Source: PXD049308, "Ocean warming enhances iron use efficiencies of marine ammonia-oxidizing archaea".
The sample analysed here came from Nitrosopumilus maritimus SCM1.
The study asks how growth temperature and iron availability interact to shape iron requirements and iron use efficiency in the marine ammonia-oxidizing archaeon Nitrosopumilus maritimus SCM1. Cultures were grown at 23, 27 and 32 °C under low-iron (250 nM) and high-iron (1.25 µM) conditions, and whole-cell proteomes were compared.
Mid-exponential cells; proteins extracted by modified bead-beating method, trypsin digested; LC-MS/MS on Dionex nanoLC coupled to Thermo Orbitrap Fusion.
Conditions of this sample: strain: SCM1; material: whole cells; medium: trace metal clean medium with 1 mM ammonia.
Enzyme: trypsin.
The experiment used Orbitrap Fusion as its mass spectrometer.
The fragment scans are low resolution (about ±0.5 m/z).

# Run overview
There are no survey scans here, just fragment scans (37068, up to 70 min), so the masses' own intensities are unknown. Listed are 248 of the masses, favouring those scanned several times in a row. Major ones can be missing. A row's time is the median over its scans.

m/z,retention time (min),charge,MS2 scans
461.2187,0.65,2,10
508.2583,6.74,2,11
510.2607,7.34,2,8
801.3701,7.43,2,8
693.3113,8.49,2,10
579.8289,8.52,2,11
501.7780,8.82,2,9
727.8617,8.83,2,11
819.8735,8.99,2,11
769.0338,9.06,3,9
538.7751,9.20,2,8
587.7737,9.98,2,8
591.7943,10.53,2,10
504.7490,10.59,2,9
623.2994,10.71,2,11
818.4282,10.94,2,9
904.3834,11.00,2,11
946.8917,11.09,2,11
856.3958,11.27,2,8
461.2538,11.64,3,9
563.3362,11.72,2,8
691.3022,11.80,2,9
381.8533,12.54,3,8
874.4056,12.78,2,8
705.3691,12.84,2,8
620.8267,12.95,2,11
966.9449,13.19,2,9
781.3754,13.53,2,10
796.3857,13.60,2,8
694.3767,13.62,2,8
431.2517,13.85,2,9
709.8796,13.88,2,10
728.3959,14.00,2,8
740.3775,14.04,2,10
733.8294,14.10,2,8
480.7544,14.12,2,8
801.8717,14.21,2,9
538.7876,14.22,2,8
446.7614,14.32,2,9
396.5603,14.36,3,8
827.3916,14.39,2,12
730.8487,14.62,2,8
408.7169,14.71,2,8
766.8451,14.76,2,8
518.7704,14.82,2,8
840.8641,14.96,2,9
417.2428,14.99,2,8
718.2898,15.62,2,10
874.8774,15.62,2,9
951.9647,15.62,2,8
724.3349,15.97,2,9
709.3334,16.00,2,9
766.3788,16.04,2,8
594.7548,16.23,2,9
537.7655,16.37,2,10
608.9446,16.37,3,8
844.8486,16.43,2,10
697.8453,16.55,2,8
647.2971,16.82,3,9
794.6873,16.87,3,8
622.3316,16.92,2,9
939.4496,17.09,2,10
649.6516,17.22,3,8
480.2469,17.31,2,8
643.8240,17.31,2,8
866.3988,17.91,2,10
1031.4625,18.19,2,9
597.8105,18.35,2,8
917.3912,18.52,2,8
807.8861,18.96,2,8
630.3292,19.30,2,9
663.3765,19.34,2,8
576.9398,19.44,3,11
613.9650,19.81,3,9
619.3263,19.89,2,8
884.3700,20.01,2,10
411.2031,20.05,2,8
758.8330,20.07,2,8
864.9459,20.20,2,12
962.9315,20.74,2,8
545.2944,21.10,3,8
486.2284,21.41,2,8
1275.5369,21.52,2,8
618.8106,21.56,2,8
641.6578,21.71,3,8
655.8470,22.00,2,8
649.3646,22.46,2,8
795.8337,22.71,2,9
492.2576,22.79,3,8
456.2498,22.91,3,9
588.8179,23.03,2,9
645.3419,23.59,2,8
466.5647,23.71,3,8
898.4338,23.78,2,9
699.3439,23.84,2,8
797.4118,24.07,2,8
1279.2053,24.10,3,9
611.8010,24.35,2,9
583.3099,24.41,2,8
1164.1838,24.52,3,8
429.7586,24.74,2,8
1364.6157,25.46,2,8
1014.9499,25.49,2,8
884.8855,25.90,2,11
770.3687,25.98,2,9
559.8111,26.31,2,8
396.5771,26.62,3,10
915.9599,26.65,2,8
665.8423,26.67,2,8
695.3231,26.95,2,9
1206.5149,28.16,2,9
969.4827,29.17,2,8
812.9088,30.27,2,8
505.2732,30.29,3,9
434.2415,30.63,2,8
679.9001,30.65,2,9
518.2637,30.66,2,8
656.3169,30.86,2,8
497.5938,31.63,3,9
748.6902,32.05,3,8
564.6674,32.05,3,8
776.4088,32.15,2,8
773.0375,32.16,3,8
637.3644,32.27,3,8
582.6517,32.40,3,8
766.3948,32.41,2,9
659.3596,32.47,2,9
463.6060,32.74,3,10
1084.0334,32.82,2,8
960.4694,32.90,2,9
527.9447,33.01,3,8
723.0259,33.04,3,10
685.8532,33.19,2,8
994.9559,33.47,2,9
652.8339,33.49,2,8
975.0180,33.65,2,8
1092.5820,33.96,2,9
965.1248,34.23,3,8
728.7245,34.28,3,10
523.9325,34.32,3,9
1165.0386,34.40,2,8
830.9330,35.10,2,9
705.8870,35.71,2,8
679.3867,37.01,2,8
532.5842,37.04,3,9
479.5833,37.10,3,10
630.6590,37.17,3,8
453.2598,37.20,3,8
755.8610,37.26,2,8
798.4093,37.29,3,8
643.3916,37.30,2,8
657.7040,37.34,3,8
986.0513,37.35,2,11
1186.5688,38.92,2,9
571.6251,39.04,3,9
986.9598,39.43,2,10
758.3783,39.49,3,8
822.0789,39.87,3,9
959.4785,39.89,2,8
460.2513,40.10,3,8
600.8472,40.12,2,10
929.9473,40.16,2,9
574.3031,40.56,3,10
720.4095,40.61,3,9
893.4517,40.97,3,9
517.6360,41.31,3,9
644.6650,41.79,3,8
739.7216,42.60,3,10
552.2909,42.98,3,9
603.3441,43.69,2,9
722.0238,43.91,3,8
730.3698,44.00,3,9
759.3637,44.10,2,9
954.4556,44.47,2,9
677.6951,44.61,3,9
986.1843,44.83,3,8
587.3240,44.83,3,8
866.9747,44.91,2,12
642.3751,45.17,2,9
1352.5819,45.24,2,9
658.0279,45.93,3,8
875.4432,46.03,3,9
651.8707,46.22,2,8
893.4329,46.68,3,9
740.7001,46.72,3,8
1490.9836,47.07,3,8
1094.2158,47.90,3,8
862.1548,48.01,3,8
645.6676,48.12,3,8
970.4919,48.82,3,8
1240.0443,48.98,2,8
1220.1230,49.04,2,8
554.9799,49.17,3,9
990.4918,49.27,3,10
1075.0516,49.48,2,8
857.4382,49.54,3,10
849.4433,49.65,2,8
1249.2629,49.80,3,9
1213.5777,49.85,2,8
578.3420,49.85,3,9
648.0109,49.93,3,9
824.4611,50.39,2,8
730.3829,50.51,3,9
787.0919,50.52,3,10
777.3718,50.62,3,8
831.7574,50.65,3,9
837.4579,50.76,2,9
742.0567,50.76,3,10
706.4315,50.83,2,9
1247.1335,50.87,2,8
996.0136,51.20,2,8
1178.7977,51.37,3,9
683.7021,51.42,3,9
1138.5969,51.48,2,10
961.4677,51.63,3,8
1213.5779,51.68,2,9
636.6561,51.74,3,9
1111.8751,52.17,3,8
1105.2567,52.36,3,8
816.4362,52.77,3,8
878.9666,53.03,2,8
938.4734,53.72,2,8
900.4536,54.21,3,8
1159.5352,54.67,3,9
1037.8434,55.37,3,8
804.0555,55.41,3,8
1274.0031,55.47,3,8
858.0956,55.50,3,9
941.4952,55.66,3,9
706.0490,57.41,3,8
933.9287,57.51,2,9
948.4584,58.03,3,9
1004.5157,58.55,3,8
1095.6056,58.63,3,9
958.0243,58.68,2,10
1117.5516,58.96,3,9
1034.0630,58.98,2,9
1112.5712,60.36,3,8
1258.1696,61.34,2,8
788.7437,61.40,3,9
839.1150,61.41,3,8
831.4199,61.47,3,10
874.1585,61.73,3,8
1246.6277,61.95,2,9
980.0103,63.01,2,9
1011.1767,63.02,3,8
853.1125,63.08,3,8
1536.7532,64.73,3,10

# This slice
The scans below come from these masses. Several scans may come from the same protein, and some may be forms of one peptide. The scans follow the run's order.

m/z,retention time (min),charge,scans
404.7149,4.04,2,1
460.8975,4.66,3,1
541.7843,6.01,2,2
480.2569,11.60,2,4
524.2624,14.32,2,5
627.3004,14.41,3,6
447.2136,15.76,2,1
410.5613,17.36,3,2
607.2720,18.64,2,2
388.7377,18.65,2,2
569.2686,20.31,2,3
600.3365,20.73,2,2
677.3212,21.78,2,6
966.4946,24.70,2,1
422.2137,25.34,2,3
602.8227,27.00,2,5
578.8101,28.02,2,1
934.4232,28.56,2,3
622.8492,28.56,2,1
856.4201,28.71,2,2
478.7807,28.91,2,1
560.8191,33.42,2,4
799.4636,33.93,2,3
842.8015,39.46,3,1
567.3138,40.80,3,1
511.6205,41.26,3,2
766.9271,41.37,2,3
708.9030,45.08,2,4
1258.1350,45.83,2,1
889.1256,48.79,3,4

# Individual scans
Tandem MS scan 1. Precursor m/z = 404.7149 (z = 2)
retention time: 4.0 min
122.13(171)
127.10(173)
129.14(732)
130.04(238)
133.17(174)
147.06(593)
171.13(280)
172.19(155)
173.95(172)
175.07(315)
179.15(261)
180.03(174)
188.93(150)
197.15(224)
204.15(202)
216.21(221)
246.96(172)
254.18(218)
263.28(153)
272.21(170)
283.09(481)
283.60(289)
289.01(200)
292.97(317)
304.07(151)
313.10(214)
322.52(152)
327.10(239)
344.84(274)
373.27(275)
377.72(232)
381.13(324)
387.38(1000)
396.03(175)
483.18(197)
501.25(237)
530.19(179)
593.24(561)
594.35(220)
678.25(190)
Likeliest peptide: SKPDYAK
Confidence: 0.85
What each peak is: 147.06 y1+; 381.13 y3+; 593.24 y5+; 216.21 b2+; 313.10 b3+; 129.14 y1-H2O+; 594.35 y5+ iso1

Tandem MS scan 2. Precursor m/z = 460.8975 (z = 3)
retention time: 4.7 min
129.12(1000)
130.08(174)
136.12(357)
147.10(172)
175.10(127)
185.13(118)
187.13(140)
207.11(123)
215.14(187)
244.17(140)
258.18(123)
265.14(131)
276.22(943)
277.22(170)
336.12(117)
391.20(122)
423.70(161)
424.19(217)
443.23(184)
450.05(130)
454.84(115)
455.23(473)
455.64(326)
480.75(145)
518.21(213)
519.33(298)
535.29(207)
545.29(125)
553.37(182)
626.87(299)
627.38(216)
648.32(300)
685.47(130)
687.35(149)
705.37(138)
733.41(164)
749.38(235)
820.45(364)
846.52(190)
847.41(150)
Likeliest peptide: KYENPTEKDTR
Confidence: 0.99
What each peak is: 175.10 y1+; 276.22 y2+; 391.20 y3+; 519.33 y4+; 648.32 y5+; 749.38 y6+; 846.52 y7+; 423.70 y7++; 480.75 y8++; 545.29 y9++; 626.87 y10++; 535.29 b4+; 733.41 b6+; 553.37 b9++; 258.18 y2-H2O+; 455.23 precursor-H2O+++; 136.12 imm(Y)

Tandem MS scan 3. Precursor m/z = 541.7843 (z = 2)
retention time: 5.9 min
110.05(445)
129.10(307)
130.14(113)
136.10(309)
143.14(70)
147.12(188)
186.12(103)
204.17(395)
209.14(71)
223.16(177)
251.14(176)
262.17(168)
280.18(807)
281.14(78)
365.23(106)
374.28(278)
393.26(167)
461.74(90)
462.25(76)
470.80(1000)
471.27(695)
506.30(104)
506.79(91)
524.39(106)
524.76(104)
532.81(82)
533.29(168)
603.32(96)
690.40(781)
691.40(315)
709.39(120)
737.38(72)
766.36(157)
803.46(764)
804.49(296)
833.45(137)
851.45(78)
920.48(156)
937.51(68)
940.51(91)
Likeliest peptide: AAHLSNDGLGK
Confidence: 0.99
What each peak is: 147.12 y1+; 204.17 y2+; 374.28 y4+; 603.32 y6+; 690.40 y7+; 803.46 y8+; 940.51 y9+; 470.80 y9++; 506.30 y10++; 143.14 b2+; 280.18 b3+; 393.26 b4+; 709.39 b7+; 766.36 b8+; 129.10 y1-H2O+; 186.12 y2-H2O+; 461.74 y9-H2O++; 262.17 b3-H2O+; 462.25 b5-H2O+; 365.23 a4+; 851.45 a9+; 532.81 precursor-H2O++; 110.05 imm(H); 691.40 y7+ iso1; 804.49 y8+ iso1

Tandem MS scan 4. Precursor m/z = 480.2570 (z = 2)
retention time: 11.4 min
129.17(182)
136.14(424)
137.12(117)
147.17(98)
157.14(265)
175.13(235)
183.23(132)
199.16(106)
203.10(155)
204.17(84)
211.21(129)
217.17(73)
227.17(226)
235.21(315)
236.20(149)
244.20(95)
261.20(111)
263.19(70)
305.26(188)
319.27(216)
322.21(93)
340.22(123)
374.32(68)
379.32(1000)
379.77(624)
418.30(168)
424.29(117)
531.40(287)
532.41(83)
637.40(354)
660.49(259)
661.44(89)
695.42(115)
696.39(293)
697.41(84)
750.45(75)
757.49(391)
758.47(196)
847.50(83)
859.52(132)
Likeliest peptide: SDPEILTGK
Confidence: 0.99
What each peak is: 147.17 y1+; 204.17 y2+; 305.26 y3+; 418.30 y4+; 531.40 y5+; 660.49 y6+; 757.49 y7+; 379.32 y7++; 203.10 b2+; 129.17 y1-H2O+; 637.40 b6-H2O+; 175.13 a2+; 532.41 y5+ iso1; 661.44 y6+ iso1; 758.47 y7+ iso1

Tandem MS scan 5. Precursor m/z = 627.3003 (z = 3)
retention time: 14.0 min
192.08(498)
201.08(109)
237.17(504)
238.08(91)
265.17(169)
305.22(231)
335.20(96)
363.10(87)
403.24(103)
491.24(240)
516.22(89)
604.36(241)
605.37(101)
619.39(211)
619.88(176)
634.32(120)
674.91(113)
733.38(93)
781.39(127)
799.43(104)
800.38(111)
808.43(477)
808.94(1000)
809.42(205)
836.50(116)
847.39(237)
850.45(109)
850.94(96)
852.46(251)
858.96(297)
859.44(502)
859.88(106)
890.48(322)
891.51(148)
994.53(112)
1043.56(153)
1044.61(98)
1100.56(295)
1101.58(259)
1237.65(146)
Likeliest peptide: YTSYQHGPVNEIADSAK
Confidence: 0.99
What each peak is: 305.22 y3+; 491.24 y5+; 604.36 y6+; 733.38 y7+; 847.39 y8+; 1043.56 y10+; 1100.56 y11+; 1237.65 y12+; 619.39 y12++; 808.43 y15++; 265.17 b2+; 201.08 y2-NH3+; 403.24 y4-NH3+; 799.43 y15-H2O++; 237.17 a2+; 605.37 y6+ iso1; 1044.61 y10+ iso1; 1101.58 y11+ iso1

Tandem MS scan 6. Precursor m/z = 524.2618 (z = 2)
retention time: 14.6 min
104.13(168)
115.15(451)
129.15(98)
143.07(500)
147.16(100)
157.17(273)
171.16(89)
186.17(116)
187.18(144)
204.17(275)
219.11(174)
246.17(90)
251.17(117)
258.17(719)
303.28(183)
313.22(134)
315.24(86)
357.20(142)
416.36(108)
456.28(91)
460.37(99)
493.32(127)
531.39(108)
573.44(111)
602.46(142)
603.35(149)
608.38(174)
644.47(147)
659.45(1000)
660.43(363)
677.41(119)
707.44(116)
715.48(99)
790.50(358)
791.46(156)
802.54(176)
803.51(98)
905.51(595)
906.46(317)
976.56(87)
Likeliest peptide: AADMGADLVGK
Confidence: 0.99
What each peak is: 147.16 y1+; 204.17 y2+; 303.28 y3+; 416.36 y4+; 531.39 y5+; 602.46 y6+; 659.45 y7+; 790.50 y8+; 905.51 y9+; 976.56 y10+; 143.07 b2+; 258.17 b3+; 129.15 y1-H2O+; 186.17 y2-H2O+; 187.18 y2-NH3+; 115.15 a2+; 104.13 imm(M); 660.43 y7+ iso1; 791.46 y8+ iso1; 906.46 y9+ iso1

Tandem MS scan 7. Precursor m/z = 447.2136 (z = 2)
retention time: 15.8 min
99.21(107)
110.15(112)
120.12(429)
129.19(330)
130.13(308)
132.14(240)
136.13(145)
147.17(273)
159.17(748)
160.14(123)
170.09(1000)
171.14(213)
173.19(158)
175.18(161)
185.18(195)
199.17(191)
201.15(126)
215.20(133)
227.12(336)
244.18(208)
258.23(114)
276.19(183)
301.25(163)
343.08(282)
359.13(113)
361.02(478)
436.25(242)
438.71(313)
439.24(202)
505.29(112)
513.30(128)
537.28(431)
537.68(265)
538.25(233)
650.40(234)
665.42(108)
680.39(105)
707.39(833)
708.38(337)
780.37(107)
Likeliest peptide: WGLTC[+57.0215]EK
Confidence: 0.99
What each peak is: 147.17 y1+; 276.19 y2+; 436.25 y3+; 537.28 y4+; 650.40 y5+; 707.39 y6+; 244.18 b2+; 129.19 y1-H2O+; 258.23 y2-H2O+; 708.38 y6+ iso1

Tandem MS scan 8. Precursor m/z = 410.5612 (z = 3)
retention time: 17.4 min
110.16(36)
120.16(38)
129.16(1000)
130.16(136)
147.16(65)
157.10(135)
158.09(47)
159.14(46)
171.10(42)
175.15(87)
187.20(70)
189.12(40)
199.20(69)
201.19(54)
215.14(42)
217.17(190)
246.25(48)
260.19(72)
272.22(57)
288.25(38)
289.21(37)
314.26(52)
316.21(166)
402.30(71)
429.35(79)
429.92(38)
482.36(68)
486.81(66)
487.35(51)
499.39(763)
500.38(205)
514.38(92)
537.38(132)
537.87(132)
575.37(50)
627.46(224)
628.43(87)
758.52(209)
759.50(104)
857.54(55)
Likeliest peptide: GVTDVMKPLNR
Confidence: 0.99
What each peak is: 175.15 y1+; 402.30 y3+; 499.39 y4+; 627.46 y5+; 314.26 y5++; 758.52 y6+; 857.54 y7+; 429.35 y7++; 486.81 y8++; 537.38 y9++; 157.10 b2+; 272.22 y2-NH3+; 482.36 y4-NH3+; 129.16 a2+; 500.38 y4+ iso1; 628.43 y5+ iso1; 759.50 y6+ iso1

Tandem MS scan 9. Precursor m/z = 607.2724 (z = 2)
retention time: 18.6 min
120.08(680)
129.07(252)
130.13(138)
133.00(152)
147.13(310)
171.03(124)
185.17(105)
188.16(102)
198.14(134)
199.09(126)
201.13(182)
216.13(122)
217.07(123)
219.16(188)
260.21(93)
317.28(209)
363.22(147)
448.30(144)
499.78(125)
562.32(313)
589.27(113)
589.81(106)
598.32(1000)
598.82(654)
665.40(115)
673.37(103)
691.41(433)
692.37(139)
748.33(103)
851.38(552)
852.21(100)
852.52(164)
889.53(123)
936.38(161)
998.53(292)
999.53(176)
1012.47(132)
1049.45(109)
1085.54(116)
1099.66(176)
Likeliest peptide: QSFC[+57.0215]ENMGLK
Confidence: 0.99
What each peak is: 147.13 y1+; 260.21 y2+; 317.28 y3+; 448.30 y4+; 562.32 y5+; 691.41 y6+; 851.38 y7+; 998.53 y8+; 499.78 y8++; 1085.54 y9+; 216.13 b2+; 363.22 b3+; 129.07 y1-H2O+; 673.37 y6-H2O+; 198.14 b2-H2O+; 748.33 b6-H2O+; 936.38 b8-H2O+; 1049.45 b9-H2O+; 188.16 a2+; 598.32 precursor-H2O++; 120.08 imm(F); 692.37 y6+ iso1; 852.21 y7+ iso1; 999.53 y8+ iso1

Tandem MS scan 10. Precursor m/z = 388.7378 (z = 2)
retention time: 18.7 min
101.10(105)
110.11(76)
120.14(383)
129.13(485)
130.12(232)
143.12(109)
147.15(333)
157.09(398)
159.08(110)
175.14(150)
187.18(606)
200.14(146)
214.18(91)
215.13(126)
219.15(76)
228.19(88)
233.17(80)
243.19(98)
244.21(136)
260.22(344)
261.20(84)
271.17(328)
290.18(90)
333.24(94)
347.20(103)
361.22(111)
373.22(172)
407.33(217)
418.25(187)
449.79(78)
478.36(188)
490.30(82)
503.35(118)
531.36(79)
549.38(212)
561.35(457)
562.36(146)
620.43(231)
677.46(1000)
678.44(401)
Likeliest peptide: VGAAAFLK
Confidence: 0.99
What each peak is: 147.15 y1+; 260.22 y2+; 407.33 y3+; 478.36 y4+; 549.38 y5+; 620.43 y6+; 677.46 y7+; 157.09 b2+; 228.19 b3+; 243.19 y2-NH3+; 531.36 y5-H2O+; 129.13 a2+; 200.14 a3+; 120.14 imm(F); 678.44 y7+ iso1

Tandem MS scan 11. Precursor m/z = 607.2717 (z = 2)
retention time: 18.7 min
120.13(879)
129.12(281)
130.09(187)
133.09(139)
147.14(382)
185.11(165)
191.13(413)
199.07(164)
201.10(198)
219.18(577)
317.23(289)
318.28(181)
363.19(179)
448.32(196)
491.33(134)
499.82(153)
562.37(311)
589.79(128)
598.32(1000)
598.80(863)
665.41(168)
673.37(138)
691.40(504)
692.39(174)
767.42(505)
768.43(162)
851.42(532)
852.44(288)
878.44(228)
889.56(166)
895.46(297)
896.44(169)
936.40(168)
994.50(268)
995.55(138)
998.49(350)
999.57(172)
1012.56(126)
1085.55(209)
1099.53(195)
The same precursor as scan 9 and at about the same time. Recurring here: scan 9's y3+, y4+, y5+, y6+, y7+, y8+, y8++ and y9+.
Likeliest peptide: QSFC[+57.0215]ENMGLK
Confidence: 0.99
What each peak is: 147.14 y1+; 317.23 y3+; 448.32 y4+; 562.37 y5+; 691.40 y6+; 851.42 y7+; 998.49 y8+; 499.82 y8++; 1085.55 y9+; 363.19 b3+; 129.12 y1-H2O+; 673.37 y6-H2O+; 199.07 b2-NH3+; 936.40 b8-H2O+; 598.32 precursor-H2O++; 120.13 imm(F); 692.39 y6+ iso1; 852.44 y7+ iso1; 999.57 y8+ iso1

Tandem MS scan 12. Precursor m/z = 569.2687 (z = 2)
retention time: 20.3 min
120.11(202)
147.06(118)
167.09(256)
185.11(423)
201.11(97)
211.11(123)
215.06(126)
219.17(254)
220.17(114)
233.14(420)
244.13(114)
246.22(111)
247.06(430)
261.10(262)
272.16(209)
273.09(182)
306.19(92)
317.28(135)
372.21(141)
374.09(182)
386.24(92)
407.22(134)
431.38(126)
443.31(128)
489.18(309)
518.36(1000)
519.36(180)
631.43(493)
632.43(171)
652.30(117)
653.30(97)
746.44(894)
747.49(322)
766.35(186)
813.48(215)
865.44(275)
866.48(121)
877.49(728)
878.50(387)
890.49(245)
Likeliest peptide: EMMDISNAVK
Confidence: 0.99
What each peak is: 147.06 y1+; 246.22 y2+; 317.28 y3+; 431.38 y4+; 518.36 y5+; 631.43 y6+; 746.44 y7+; 877.49 y8+; 261.10 b2+; 489.18 b4-H2O+; 233.14 a2+; 374.09 b3-H2O+ or y7++; 519.36 y5+ iso1; 632.43 y6+ iso1; 747.49 y7+ iso1; 878.50 y8+ iso1

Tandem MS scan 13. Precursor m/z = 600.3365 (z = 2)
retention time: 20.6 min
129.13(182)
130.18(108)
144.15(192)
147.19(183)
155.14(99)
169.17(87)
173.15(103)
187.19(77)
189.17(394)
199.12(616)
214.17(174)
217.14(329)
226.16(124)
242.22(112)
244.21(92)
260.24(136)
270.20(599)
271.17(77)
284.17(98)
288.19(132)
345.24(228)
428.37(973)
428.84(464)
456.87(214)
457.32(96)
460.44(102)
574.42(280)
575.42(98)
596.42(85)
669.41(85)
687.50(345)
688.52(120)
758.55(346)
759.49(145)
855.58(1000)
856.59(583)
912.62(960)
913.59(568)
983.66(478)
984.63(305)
Likeliest peptide: DTAGPALNTVIK
Confidence: 0.99
What each peak is: 147.19 y1+; 260.24 y2+; 460.44 y4+; 574.42 y5+; 687.50 y6+; 758.55 y7+; 855.58 y8+; 428.37 y8++; 912.62 y9+; 456.87 y9++; 983.66 y10+; 217.14 b2+; 288.19 b3+; 345.24 b4+; 129.13 y1-H2O+; 242.22 y2-H2O+; 669.41 y6-H2O+; 199.12 b2-H2O+; 270.20 b3-H2O+; 189.17 a2+; 575.42 y5+ iso1; 688.52 y6+ iso1; 759.49 y7+ iso1; 856.59 y8+ iso1; 913.59 y9+ iso1; 984.63 y10+ iso1

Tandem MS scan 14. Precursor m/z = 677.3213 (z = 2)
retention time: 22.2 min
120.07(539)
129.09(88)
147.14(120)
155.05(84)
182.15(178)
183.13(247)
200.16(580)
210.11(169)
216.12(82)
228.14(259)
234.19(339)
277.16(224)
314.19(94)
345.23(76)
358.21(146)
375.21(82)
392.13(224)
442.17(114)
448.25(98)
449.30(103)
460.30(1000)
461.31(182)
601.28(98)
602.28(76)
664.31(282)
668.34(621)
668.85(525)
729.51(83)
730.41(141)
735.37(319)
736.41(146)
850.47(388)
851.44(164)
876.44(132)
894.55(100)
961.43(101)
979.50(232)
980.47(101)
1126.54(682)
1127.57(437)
Likeliest peptide: QVFEDAGFPESK
Confidence: 0.99
What each peak is: 147.14 y1+; 234.19 y2+; 460.30 y4+; 664.31 y6+; 735.37 y7+; 850.47 y8+; 979.50 y9+; 1126.54 y10+; 228.14 b2+; 375.21 b3+; 894.55 b8+; 129.09 y1-H2O+; 216.12 y2-H2O+; 345.23 y3-H2O+; 442.17 y4-H2O+; 961.43 y9-H2O+; 210.11 b2-H2O+; 358.21 b3-NH3+; 601.28 b5-H2O+; 730.41 b7-NH3+; 876.44 b8-H2O+; 200.16 a2+; 668.34 precursor-H2O++; 120.07 imm(F); 461.31 y4+ iso1; 736.41 y7+ iso1; 851.44 y8+ iso1; 980.47 y9+ iso1; 1127.57 y10+ iso1

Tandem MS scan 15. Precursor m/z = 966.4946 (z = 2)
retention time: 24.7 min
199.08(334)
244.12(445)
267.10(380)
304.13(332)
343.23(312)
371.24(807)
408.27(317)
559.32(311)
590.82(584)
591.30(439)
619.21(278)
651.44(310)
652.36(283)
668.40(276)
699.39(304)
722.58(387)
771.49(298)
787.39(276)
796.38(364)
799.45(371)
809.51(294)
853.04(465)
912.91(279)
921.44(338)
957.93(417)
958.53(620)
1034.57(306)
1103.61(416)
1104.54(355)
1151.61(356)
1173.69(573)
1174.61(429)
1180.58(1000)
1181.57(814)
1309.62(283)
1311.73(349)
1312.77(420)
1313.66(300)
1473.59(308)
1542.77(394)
Likeliest peptide: IDISSDKNNFVVNDPVR
Confidence: 0.90
What each peak is: 371.24 y3+; 699.39 y6+; 1173.69 y10+; 651.44 y11++; 796.38 y14++; 787.39 y14-H2O++ or y14-NH3++; 1174.61 y10+ iso1

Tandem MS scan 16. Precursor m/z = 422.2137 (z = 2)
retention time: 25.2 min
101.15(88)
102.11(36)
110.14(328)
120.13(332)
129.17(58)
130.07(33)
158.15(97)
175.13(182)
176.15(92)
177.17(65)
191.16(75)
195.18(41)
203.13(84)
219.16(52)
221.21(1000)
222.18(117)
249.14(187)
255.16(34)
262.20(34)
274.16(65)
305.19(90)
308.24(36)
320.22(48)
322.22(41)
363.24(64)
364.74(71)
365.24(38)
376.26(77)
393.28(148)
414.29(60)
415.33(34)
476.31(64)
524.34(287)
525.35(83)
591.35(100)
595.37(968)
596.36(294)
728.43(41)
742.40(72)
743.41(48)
Likeliest peptide: TFAMAFR
Confidence: 0.99
What each peak is: 175.13 y1+; 322.22 y2+; 393.28 y3+; 524.34 y4+; 595.37 y5+; 742.40 y6+; 249.14 b2+; 320.22 b3+; 158.15 y1-NH3+; 305.19 y2-NH3+; 376.26 y3-NH3+; 221.21 a2+; 120.13 imm(F); 525.35 y4+ iso1; 596.36 y5+ iso1

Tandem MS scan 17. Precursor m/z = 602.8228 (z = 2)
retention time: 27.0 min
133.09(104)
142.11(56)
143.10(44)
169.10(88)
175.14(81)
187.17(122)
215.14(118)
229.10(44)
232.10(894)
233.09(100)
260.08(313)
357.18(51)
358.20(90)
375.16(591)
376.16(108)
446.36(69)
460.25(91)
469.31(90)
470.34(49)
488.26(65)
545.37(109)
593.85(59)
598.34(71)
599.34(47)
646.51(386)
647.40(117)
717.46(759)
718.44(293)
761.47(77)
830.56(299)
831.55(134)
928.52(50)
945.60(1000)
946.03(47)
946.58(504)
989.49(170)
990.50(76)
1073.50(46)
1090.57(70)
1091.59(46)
Likeliest peptide: C[+57.0215]VDIATVASIR
Confidence: 0.99
What each peak is: 175.14 y1+; 446.36 y4+; 545.37 y5+; 646.51 y6+; 717.46 y7+; 830.56 y8+; 945.60 y9+; 260.08 b2+; 375.16 b3+; 488.26 b4+; 358.20 y3-NH3+; 928.52 y9-NH3+; 357.18 b3-H2O+; 133.09 a1+; 232.10 a2+; 460.25 a4+; 593.85 precursor-H2O++; 376.16 b3+ iso1; 647.40 y6+ iso1; 718.44 y7+ iso1; 831.55 y8+ iso1

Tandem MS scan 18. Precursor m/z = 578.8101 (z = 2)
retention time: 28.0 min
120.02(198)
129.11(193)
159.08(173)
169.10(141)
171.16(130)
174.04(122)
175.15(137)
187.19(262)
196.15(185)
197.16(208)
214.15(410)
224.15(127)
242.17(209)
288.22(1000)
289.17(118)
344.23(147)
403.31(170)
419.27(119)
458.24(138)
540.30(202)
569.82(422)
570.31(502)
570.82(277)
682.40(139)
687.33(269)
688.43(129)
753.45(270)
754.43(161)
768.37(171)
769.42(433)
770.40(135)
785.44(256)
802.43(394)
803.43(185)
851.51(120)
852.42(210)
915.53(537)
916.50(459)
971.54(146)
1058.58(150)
Likeliest peptide: QILDFHDLR
Confidence: 0.99
What each peak is: 175.15 y1+; 288.22 y2+; 403.31 y3+; 540.30 y4+; 687.33 y5+; 344.23 y5++; 802.43 y6+; 915.53 y7+; 458.24 y7++; 242.17 b2+; 754.43 b6+; 785.44 y6-NH3+; 224.15 b2-H2O+; 851.51 b7-H2O+; 852.42 b7-NH3+; 214.15 a2+; 569.82 precursor-H2O++; 120.02 imm(F); 688.43 y5+ iso1; 803.43 y6+ iso1

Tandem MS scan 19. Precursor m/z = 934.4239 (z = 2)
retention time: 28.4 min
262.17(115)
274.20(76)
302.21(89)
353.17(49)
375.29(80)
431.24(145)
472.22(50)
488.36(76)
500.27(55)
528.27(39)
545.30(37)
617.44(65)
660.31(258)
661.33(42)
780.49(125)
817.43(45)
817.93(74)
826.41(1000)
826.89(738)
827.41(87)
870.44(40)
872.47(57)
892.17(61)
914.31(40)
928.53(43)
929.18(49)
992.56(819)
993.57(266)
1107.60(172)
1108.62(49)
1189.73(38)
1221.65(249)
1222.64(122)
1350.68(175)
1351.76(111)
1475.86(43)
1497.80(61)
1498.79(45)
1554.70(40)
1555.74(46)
Likeliest peptide: ESPGFENDPDYELISR
Confidence: 0.99
What each peak is: 262.17 y2+; 375.29 y3+; 488.36 y4+; 617.44 y5+; 780.49 y6+; 992.56 y8+; 1107.60 y9+; 1221.65 y10+; 1350.68 y11+; 1497.80 y12+; 1554.70 y13+; 826.41 y14++; 545.30 y9-H2O++; 817.43 y14-H2O++; 353.17 b4-H2O+; 500.27 b5-H2O+; 993.57 y8+ iso1; 1108.62 y9+ iso1; 1222.64 y10+ iso1; 1351.76 y11+ iso1; 1498.79 y12+ iso1; 1555.74 y13+ iso1

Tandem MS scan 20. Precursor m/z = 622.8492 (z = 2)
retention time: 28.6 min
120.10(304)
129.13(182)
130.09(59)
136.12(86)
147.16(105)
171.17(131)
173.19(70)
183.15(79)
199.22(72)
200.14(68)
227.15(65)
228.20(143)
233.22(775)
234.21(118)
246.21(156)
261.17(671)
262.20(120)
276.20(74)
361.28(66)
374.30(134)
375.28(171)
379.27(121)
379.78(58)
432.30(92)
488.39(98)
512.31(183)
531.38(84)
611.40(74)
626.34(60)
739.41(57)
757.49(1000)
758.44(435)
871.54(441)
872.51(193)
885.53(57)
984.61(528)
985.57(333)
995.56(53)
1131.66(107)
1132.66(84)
Likeliest peptide: IFLNPEVADVK
Confidence: 0.99
What each peak is: 147.16 y1+; 246.21 y2+; 361.28 y3+; 432.30 y4+; 531.38 y5+; 757.49 y7+; 379.27 y7++; 871.54 y8+; 984.61 y9+; 1131.66 y10+; 261.17 b2+; 374.30 b3+; 488.39 b4+; 129.13 y1-H2O+; 228.20 y2-H2O+; 739.41 y7-H2O+; 233.22 a2+; 120.10 imm(F); 758.44 y7+ iso1; 872.51 y8+ iso1; 985.57 y9+ iso1; 1132.66 y10+ iso1

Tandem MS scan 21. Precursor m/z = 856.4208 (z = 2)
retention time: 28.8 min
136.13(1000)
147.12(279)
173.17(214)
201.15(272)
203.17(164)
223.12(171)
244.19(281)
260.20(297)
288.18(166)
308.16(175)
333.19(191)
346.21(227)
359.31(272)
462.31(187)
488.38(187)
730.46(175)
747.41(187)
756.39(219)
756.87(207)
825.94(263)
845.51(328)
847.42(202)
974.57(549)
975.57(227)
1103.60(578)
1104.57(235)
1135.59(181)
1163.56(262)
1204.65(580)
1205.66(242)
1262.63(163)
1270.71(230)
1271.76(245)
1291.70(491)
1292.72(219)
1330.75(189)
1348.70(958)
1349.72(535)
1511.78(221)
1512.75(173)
Likeliest peptide: LSYGSTEEDELEVIK
Confidence: 0.99
What each peak is: 147.12 y1+; 260.20 y2+; 359.31 y3+; 488.38 y4+; 730.46 y6+; 845.51 y7+; 974.57 y8+; 1103.60 y9+; 1204.65 y10+; 1291.70 y11+; 1348.70 y12+; 1511.78 y13+; 756.39 y13++; 201.15 b2+; 1330.75 y12-H2O+; 747.41 y13-H2O++; 346.21 b3-H2O+; 173.17 a2+; 847.42 precursor-H2O++; 136.13 imm(Y); 975.57 y8+ iso1; 1104.57 y9+ iso1; 1205.66 y10+ iso1; 1292.72 y11+ iso1; 1349.72 y12+ iso1; 1512.75 y13+ iso1

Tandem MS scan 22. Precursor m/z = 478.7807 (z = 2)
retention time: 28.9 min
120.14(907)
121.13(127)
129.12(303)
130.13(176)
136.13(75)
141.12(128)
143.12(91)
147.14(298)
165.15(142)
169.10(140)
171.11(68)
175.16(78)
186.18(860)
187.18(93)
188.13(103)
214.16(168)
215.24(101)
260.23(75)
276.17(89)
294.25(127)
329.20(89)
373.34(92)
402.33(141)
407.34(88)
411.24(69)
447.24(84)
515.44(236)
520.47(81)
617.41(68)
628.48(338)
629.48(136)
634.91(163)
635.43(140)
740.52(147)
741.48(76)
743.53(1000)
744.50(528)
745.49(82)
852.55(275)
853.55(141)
Likeliest peptide: NVDLLNIR
Confidence: 0.99
What each peak is: 175.16 y1+; 402.33 y3+; 515.44 y4+; 628.48 y5+; 743.53 y6+; 214.16 b2+; 329.20 b3+; 186.18 a2+; 629.48 y5+ iso1; 744.50 y6+ iso1

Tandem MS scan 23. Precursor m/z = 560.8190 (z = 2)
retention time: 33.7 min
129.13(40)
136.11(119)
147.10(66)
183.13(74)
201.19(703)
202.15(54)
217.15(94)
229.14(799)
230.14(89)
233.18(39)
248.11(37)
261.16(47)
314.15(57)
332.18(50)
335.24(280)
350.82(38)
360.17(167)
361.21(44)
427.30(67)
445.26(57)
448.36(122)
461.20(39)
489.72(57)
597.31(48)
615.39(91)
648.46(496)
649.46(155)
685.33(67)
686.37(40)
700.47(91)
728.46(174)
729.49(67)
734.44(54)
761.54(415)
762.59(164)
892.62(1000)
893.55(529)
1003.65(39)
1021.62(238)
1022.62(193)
Likeliest peptide: VEMLSLISTK
Confidence: 0.99
What each peak is: 147.10 y1+; 248.11 y2+; 335.24 y3+; 448.36 y4+; 648.46 y6+; 761.54 y7+; 892.62 y8+; 1021.62 y9+; 229.14 b2+; 360.17 b3+; 129.13 y1-H2O+; 1003.65 y9-H2O+; 201.19 a2+; 332.18 a3+; 445.26 a4+; 361.21 b3+ iso1; 649.46 y6+ iso1; 762.59 y7+ iso1; 893.55 y8+ iso1; 1022.62 y9+ iso1

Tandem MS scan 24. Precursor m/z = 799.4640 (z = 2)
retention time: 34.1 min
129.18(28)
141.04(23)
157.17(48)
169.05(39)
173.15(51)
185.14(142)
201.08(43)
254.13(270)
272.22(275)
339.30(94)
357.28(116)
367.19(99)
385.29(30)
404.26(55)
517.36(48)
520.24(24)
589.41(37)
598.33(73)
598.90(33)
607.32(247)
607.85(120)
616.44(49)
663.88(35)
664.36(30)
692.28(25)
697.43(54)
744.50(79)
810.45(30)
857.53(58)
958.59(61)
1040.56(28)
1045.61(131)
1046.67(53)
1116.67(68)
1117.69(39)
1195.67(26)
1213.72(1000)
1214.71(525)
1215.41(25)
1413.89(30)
Likeliest peptide: LASLPASTIQVLGAEK
Confidence: 0.99
What each peak is: 404.26 y4+; 517.36 y5+; 616.44 y6+; 744.50 y7+; 857.53 y8+; 958.59 y9+; 1045.61 y10+; 1116.67 y11+; 1213.72 y12+; 607.32 y12++; 663.88 y13++; 1413.89 y14+; 185.14 b2+; 272.22 b3+; 385.29 b4+; 129.18 y1-H2O+; 1195.67 y12-H2O+; 254.13 b3-H2O+; 367.19 b4-H2O+; 157.17 a2+; 357.28 a4+; 1046.67 y10+ iso1; 1117.69 y11+ iso1; 1214.71 y12+ iso1

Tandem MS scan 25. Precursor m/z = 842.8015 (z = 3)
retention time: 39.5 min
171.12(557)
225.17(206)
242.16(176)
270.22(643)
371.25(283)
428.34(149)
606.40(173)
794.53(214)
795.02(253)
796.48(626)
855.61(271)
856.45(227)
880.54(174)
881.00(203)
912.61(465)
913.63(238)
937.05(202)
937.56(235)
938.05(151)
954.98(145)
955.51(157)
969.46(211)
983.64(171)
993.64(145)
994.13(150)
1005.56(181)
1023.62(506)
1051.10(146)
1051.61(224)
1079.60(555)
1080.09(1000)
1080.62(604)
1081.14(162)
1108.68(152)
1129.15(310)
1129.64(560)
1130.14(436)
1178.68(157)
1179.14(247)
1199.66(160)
Against scan 13, the neutral mass is about 1326.72 Da heavier. The peaks in common include that scan's y8+, y8++, y9+ and y10+.
Likeliest peptide: VAVVGDIIGDPYKDTAGPALNTVIK
Confidence: 0.99
What each peak is: 855.61 y8+; 428.34 y8++; 912.61 y9+; 983.64 y10+; 794.53 y15++; 880.54 y17++; 937.05 y18++; 993.64 y19++; 1051.10 y20++; 1079.60 y21++; 1129.15 y22++; 1179.14 y23++; 171.12 b2+; 270.22 b3+; 242.16 a3+ or y2-H2O+; 1199.66 y12+ or b12+; 913.63 y9+ iso1

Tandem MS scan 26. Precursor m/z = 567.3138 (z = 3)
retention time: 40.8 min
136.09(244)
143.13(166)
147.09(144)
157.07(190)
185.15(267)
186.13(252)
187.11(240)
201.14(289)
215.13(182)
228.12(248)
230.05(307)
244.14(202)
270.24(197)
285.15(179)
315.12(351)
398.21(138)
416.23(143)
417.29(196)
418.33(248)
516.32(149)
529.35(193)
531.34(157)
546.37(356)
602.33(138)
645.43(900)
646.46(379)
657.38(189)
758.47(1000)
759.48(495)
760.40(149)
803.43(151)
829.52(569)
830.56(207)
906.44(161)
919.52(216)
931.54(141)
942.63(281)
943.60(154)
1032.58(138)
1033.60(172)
Likeliest peptide: GGDISDVNLAIVQSIAK
Confidence: 0.99
What each peak is: 147.09 y1+; 418.33 y4+; 546.37 y5+; 645.43 y6+; 758.47 y7+; 829.52 y8+; 942.63 y9+; 230.05 b3+; 201.14 y2-NH3+; 646.46 y6+ iso1; 759.48 y7+ iso1; 830.56 y8+ iso1; 943.60 y9+ iso1

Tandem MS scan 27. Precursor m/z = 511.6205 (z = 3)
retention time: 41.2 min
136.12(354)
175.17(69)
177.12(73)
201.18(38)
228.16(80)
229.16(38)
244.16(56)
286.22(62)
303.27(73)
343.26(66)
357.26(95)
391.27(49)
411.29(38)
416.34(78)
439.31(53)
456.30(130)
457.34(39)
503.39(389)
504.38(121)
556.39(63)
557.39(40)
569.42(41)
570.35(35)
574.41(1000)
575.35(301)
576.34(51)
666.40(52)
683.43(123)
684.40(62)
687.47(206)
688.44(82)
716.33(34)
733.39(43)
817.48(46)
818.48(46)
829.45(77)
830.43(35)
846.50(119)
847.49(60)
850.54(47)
Likeliest peptide: LNEVINYLASIQR
Confidence: 0.99
What each peak is: 175.17 y1+; 303.27 y2+; 416.34 y3+; 503.39 y4+; 574.41 y5+; 687.47 y6+; 850.54 y7+; 228.16 b2+; 357.26 b3+; 456.30 b4+; 569.42 b5+; 683.43 b6+; 846.50 b7+; 286.22 y2-NH3+; 556.39 y5-H2O+; 439.31 b4-NH3+; 666.40 b6-NH3+; 829.45 b7-NH3+; 136.12 imm(Y); 457.34 b4+ iso1; 504.38 y4+ iso1; 575.35 y5+ iso1; 684.40 b6+ iso1; 688.44 y6+ iso1; 830.43 b7-NH3+ iso1; 847.49 b7+ iso1

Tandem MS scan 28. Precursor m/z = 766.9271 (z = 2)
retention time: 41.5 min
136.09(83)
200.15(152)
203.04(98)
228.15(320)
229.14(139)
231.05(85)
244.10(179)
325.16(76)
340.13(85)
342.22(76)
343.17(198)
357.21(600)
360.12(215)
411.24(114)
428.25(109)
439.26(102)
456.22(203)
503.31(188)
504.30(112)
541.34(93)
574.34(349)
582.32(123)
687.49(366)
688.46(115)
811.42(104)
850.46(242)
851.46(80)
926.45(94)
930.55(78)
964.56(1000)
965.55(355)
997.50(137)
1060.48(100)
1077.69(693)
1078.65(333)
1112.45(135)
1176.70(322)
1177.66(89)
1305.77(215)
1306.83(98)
Same neutral mass as scan 27, at another charge and at about the same time. Shared peaks include that scan's b2+, b3+, b4+, y4+, y5+, y6+ and y7+.
Likeliest peptide: LNEVINYLASIQR
Confidence: 0.99
What each peak is: 503.31 y4+; 574.34 y5+; 687.49 y6+; 850.46 y7+; 964.56 y8+; 1077.69 y9+; 1176.70 y10+; 1305.77 y11+; 228.15 b2+; 357.21 b3+; 456.22 b4+; 342.22 b6++; 340.13 b3-NH3+; 439.26 b4-NH3+; 200.15 a2+; 428.25 a4+; 541.34 a5+; 136.09 imm(Y); 688.46 y6+ iso1; 851.46 y7+ iso1; 965.55 y8+ iso1; 1078.65 y9+ iso1; 1177.66 y10+ iso1; 1306.83 y11+ iso1

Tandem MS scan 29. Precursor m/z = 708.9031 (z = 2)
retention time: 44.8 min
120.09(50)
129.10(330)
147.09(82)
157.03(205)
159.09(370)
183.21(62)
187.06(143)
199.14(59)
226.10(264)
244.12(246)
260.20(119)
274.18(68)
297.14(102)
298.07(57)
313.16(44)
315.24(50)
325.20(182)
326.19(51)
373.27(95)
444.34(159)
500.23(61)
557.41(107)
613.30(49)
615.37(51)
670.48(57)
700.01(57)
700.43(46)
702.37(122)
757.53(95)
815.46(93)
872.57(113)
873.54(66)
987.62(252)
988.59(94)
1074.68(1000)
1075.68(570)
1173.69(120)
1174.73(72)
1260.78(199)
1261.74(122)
Likeliest peptide: GVSVSDDSLLAILK
Confidence: 0.99
What each peak is: 147.09 y1+; 260.20 y2+; 373.27 y3+; 444.34 y4+; 557.41 y5+; 670.48 y6+; 757.53 y7+; 872.57 y8+; 987.62 y9+; 1074.68 y10+; 1173.69 y11+; 1260.78 y12+; 157.03 b2+; 244.12 b3+; 226.10 b3-H2O+; 325.20 b4-H2O+; 129.10 a2+; 315.24 a4+; 700.01 precursor-H2O++; 873.54 y8+ iso1; 988.59 y9+ iso1; 1075.68 y10+ iso1; 1174.73 y11+ iso1; 1261.74 y12+ iso1

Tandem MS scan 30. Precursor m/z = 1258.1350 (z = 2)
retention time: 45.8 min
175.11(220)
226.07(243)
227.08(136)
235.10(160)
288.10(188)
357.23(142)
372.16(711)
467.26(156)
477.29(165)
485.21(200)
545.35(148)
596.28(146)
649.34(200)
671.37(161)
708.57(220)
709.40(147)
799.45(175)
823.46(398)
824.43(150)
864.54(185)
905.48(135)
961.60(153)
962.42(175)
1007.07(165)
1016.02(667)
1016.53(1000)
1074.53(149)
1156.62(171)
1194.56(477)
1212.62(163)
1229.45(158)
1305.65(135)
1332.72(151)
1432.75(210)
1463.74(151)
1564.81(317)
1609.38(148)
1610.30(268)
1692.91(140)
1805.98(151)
Likeliest peptide: LEEIPQIQEQLEEIDYQEIR
Confidence: 0.99
What each peak is: 175.11 y1+; 288.10 y2+; 545.35 y4+; 1194.56 y9+; 1564.81 y12+; 1805.98 y14+; 1016.02 y16++; 372.16 b3+; 485.21 b4+; 1692.91 b14+; 1007.07 y16-H2O++; 226.07 b2-NH3+; 467.26 b4-H2O+; 1432.75 b12-H2O+; 823.46 b7+ or y6+

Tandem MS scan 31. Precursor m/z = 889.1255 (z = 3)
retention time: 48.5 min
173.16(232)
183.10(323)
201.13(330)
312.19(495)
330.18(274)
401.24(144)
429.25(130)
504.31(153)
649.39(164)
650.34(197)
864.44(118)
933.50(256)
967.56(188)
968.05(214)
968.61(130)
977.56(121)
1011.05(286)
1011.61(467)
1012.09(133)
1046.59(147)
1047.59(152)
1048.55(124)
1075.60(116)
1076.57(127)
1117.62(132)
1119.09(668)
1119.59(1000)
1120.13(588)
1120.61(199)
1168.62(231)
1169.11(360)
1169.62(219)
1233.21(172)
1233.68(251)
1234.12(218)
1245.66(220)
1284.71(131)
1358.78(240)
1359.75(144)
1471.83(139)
Likeliest peptide: VTEVSESPDLHIIQAINSLDEIDK
Confidence: 0.99
What each peak is: 504.31 y4+; 933.50 y8+; 1046.59 y9+; 1117.62 y10+; 1245.66 y11+; 1358.78 y12+; 1471.83 y13+; 1011.05 y18++; 1075.60 y19++; 1119.09 y20++; 1168.62 y21++; 1233.21 y22++; 201.13 b2+; 330.18 b3+; 429.25 b4+; 183.10 b2-H2O+; 312.19 b3-H2O+; 173.16 a2+; 401.24 a4+; 967.56 y17++ or b18++; 1359.75 y12+ iso1

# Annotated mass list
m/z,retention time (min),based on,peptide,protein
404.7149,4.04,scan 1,SKPDYAK,hppA
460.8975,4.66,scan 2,KYENPTEKDTR,"Pre-mRNA processing ribonucleoprotein, binding domain protein (A9A3M5)"
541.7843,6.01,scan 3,AAHLSNDGLGK,hppA
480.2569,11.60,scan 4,SDPEILTGK,hppA
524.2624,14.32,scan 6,AADMGADLVGK,hppA
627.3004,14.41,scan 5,YTSYQHGPVNEIADSAK,hppA
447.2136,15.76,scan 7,WGLTC[+57.0215]EK,Helicase c2 (A9A273)
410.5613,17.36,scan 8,GVTDVMKPLNR,hppA
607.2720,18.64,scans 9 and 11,QSFC[+57.0215]ENMGLK,Helicase c2 (A9A273)
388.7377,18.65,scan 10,VGAAAFLK,hppA
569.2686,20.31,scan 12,EMMDISNAVK,hppA
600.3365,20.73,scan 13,DTAGPALNTVIK,hppA
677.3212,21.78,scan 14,QVFEDAGFPESK,"Pre-mRNA processing ribonucleoprotein, binding domain protein (A9A3M5)"
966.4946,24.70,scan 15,IDISSDKNNFVVNDPVR,Helicase c2 (A9A273)
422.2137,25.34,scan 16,TFAMAFR,hppA
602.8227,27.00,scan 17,C[+57.0215]VDIATVASIR,hppA
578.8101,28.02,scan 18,QILDFHDLR,"Pre-mRNA processing ribonucleoprotein, binding domain protein (A9A3M5)"
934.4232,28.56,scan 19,ESPGFENDPDYELISR,Helicase c2 (A9A273)
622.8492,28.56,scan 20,IFLNPEVADVK,fen
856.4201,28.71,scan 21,LSYGSTEEDELEVIK,Helicase c2 (A9A273)
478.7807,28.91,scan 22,NVDLLNIR,Helicase c2 (A9A273)
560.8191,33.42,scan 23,VEMLSLISTK,"Pre-mRNA processing ribonucleoprotein, binding domain protein (A9A3M5)"
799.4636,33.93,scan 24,LASLPASTIQVLGAEK,"Pre-mRNA processing ribonucleoprotein, binding domain protein (A9A3M5)"
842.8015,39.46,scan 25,VAVVGDIIGDPYKDTAGPALNTVIK,hppA
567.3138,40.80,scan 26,GGDISDVNLAIVQSIAK,"Pre-mRNA processing ribonucleoprotein, binding domain protein (A9A3M5)"
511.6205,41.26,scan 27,LNEVINYLASIQR,"Pre-mRNA processing ribonucleoprotein, binding domain protein (A9A3M5)"
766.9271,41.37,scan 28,LNEVINYLASIQR,"Pre-mRNA processing ribonucleoprotein, binding domain protein (A9A3M5)"
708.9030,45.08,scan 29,GVSVSDDSLLAILK,"Pre-mRNA processing ribonucleoprotein, binding domain protein (A9A3M5)"
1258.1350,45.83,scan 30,LEEIPQIQEQLEEIDYQEIR,fen
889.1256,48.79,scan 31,VTEVSESPDLHIIQAINSLDEIDK,"Pre-mRNA processing ribonucleoprotein, binding domain protein (A9A3M5)"

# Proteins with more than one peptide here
- Scans 1, 3, 4, 5, 6, 8, 10, 12, 13, 16, 17 and 25: 12 peptides of K(+)-insensitive pyrophosphate-energized proton pump (hppA, A9A1E8). These scans cover residues 35-52, 106-123, 177-187, 270-280, 331-347, 540-566 and 636-660 of its 679 residues.
- Scans 2, 14, 18, 23, 24, 26, 27, 28, 29 and 31: 9 peptides of Pre-mRNA processing ribonucleoprotein, binding domain protein (Nmar_1391, A9A3M5). These scans cover residues 42-68, 121-144, 189-210, 213-238, 278-293 and 367-377 of its 470 residues.
- Scans 7, 9, 11, 15, 19, 21 and 22: 6 peptides of Helicase c2 (Nmar_0888, A9A273). These scans cover residues 15-21, 163-178, 191-207, 246-255, 275-282 and 284-298 of its 466 residues.
- Scans 20 and 30: 2 peptides of Flap endonuclease 1 (fen, A9A4B0). These scans cover residues 260-279 and 281-291 of its 340 residues.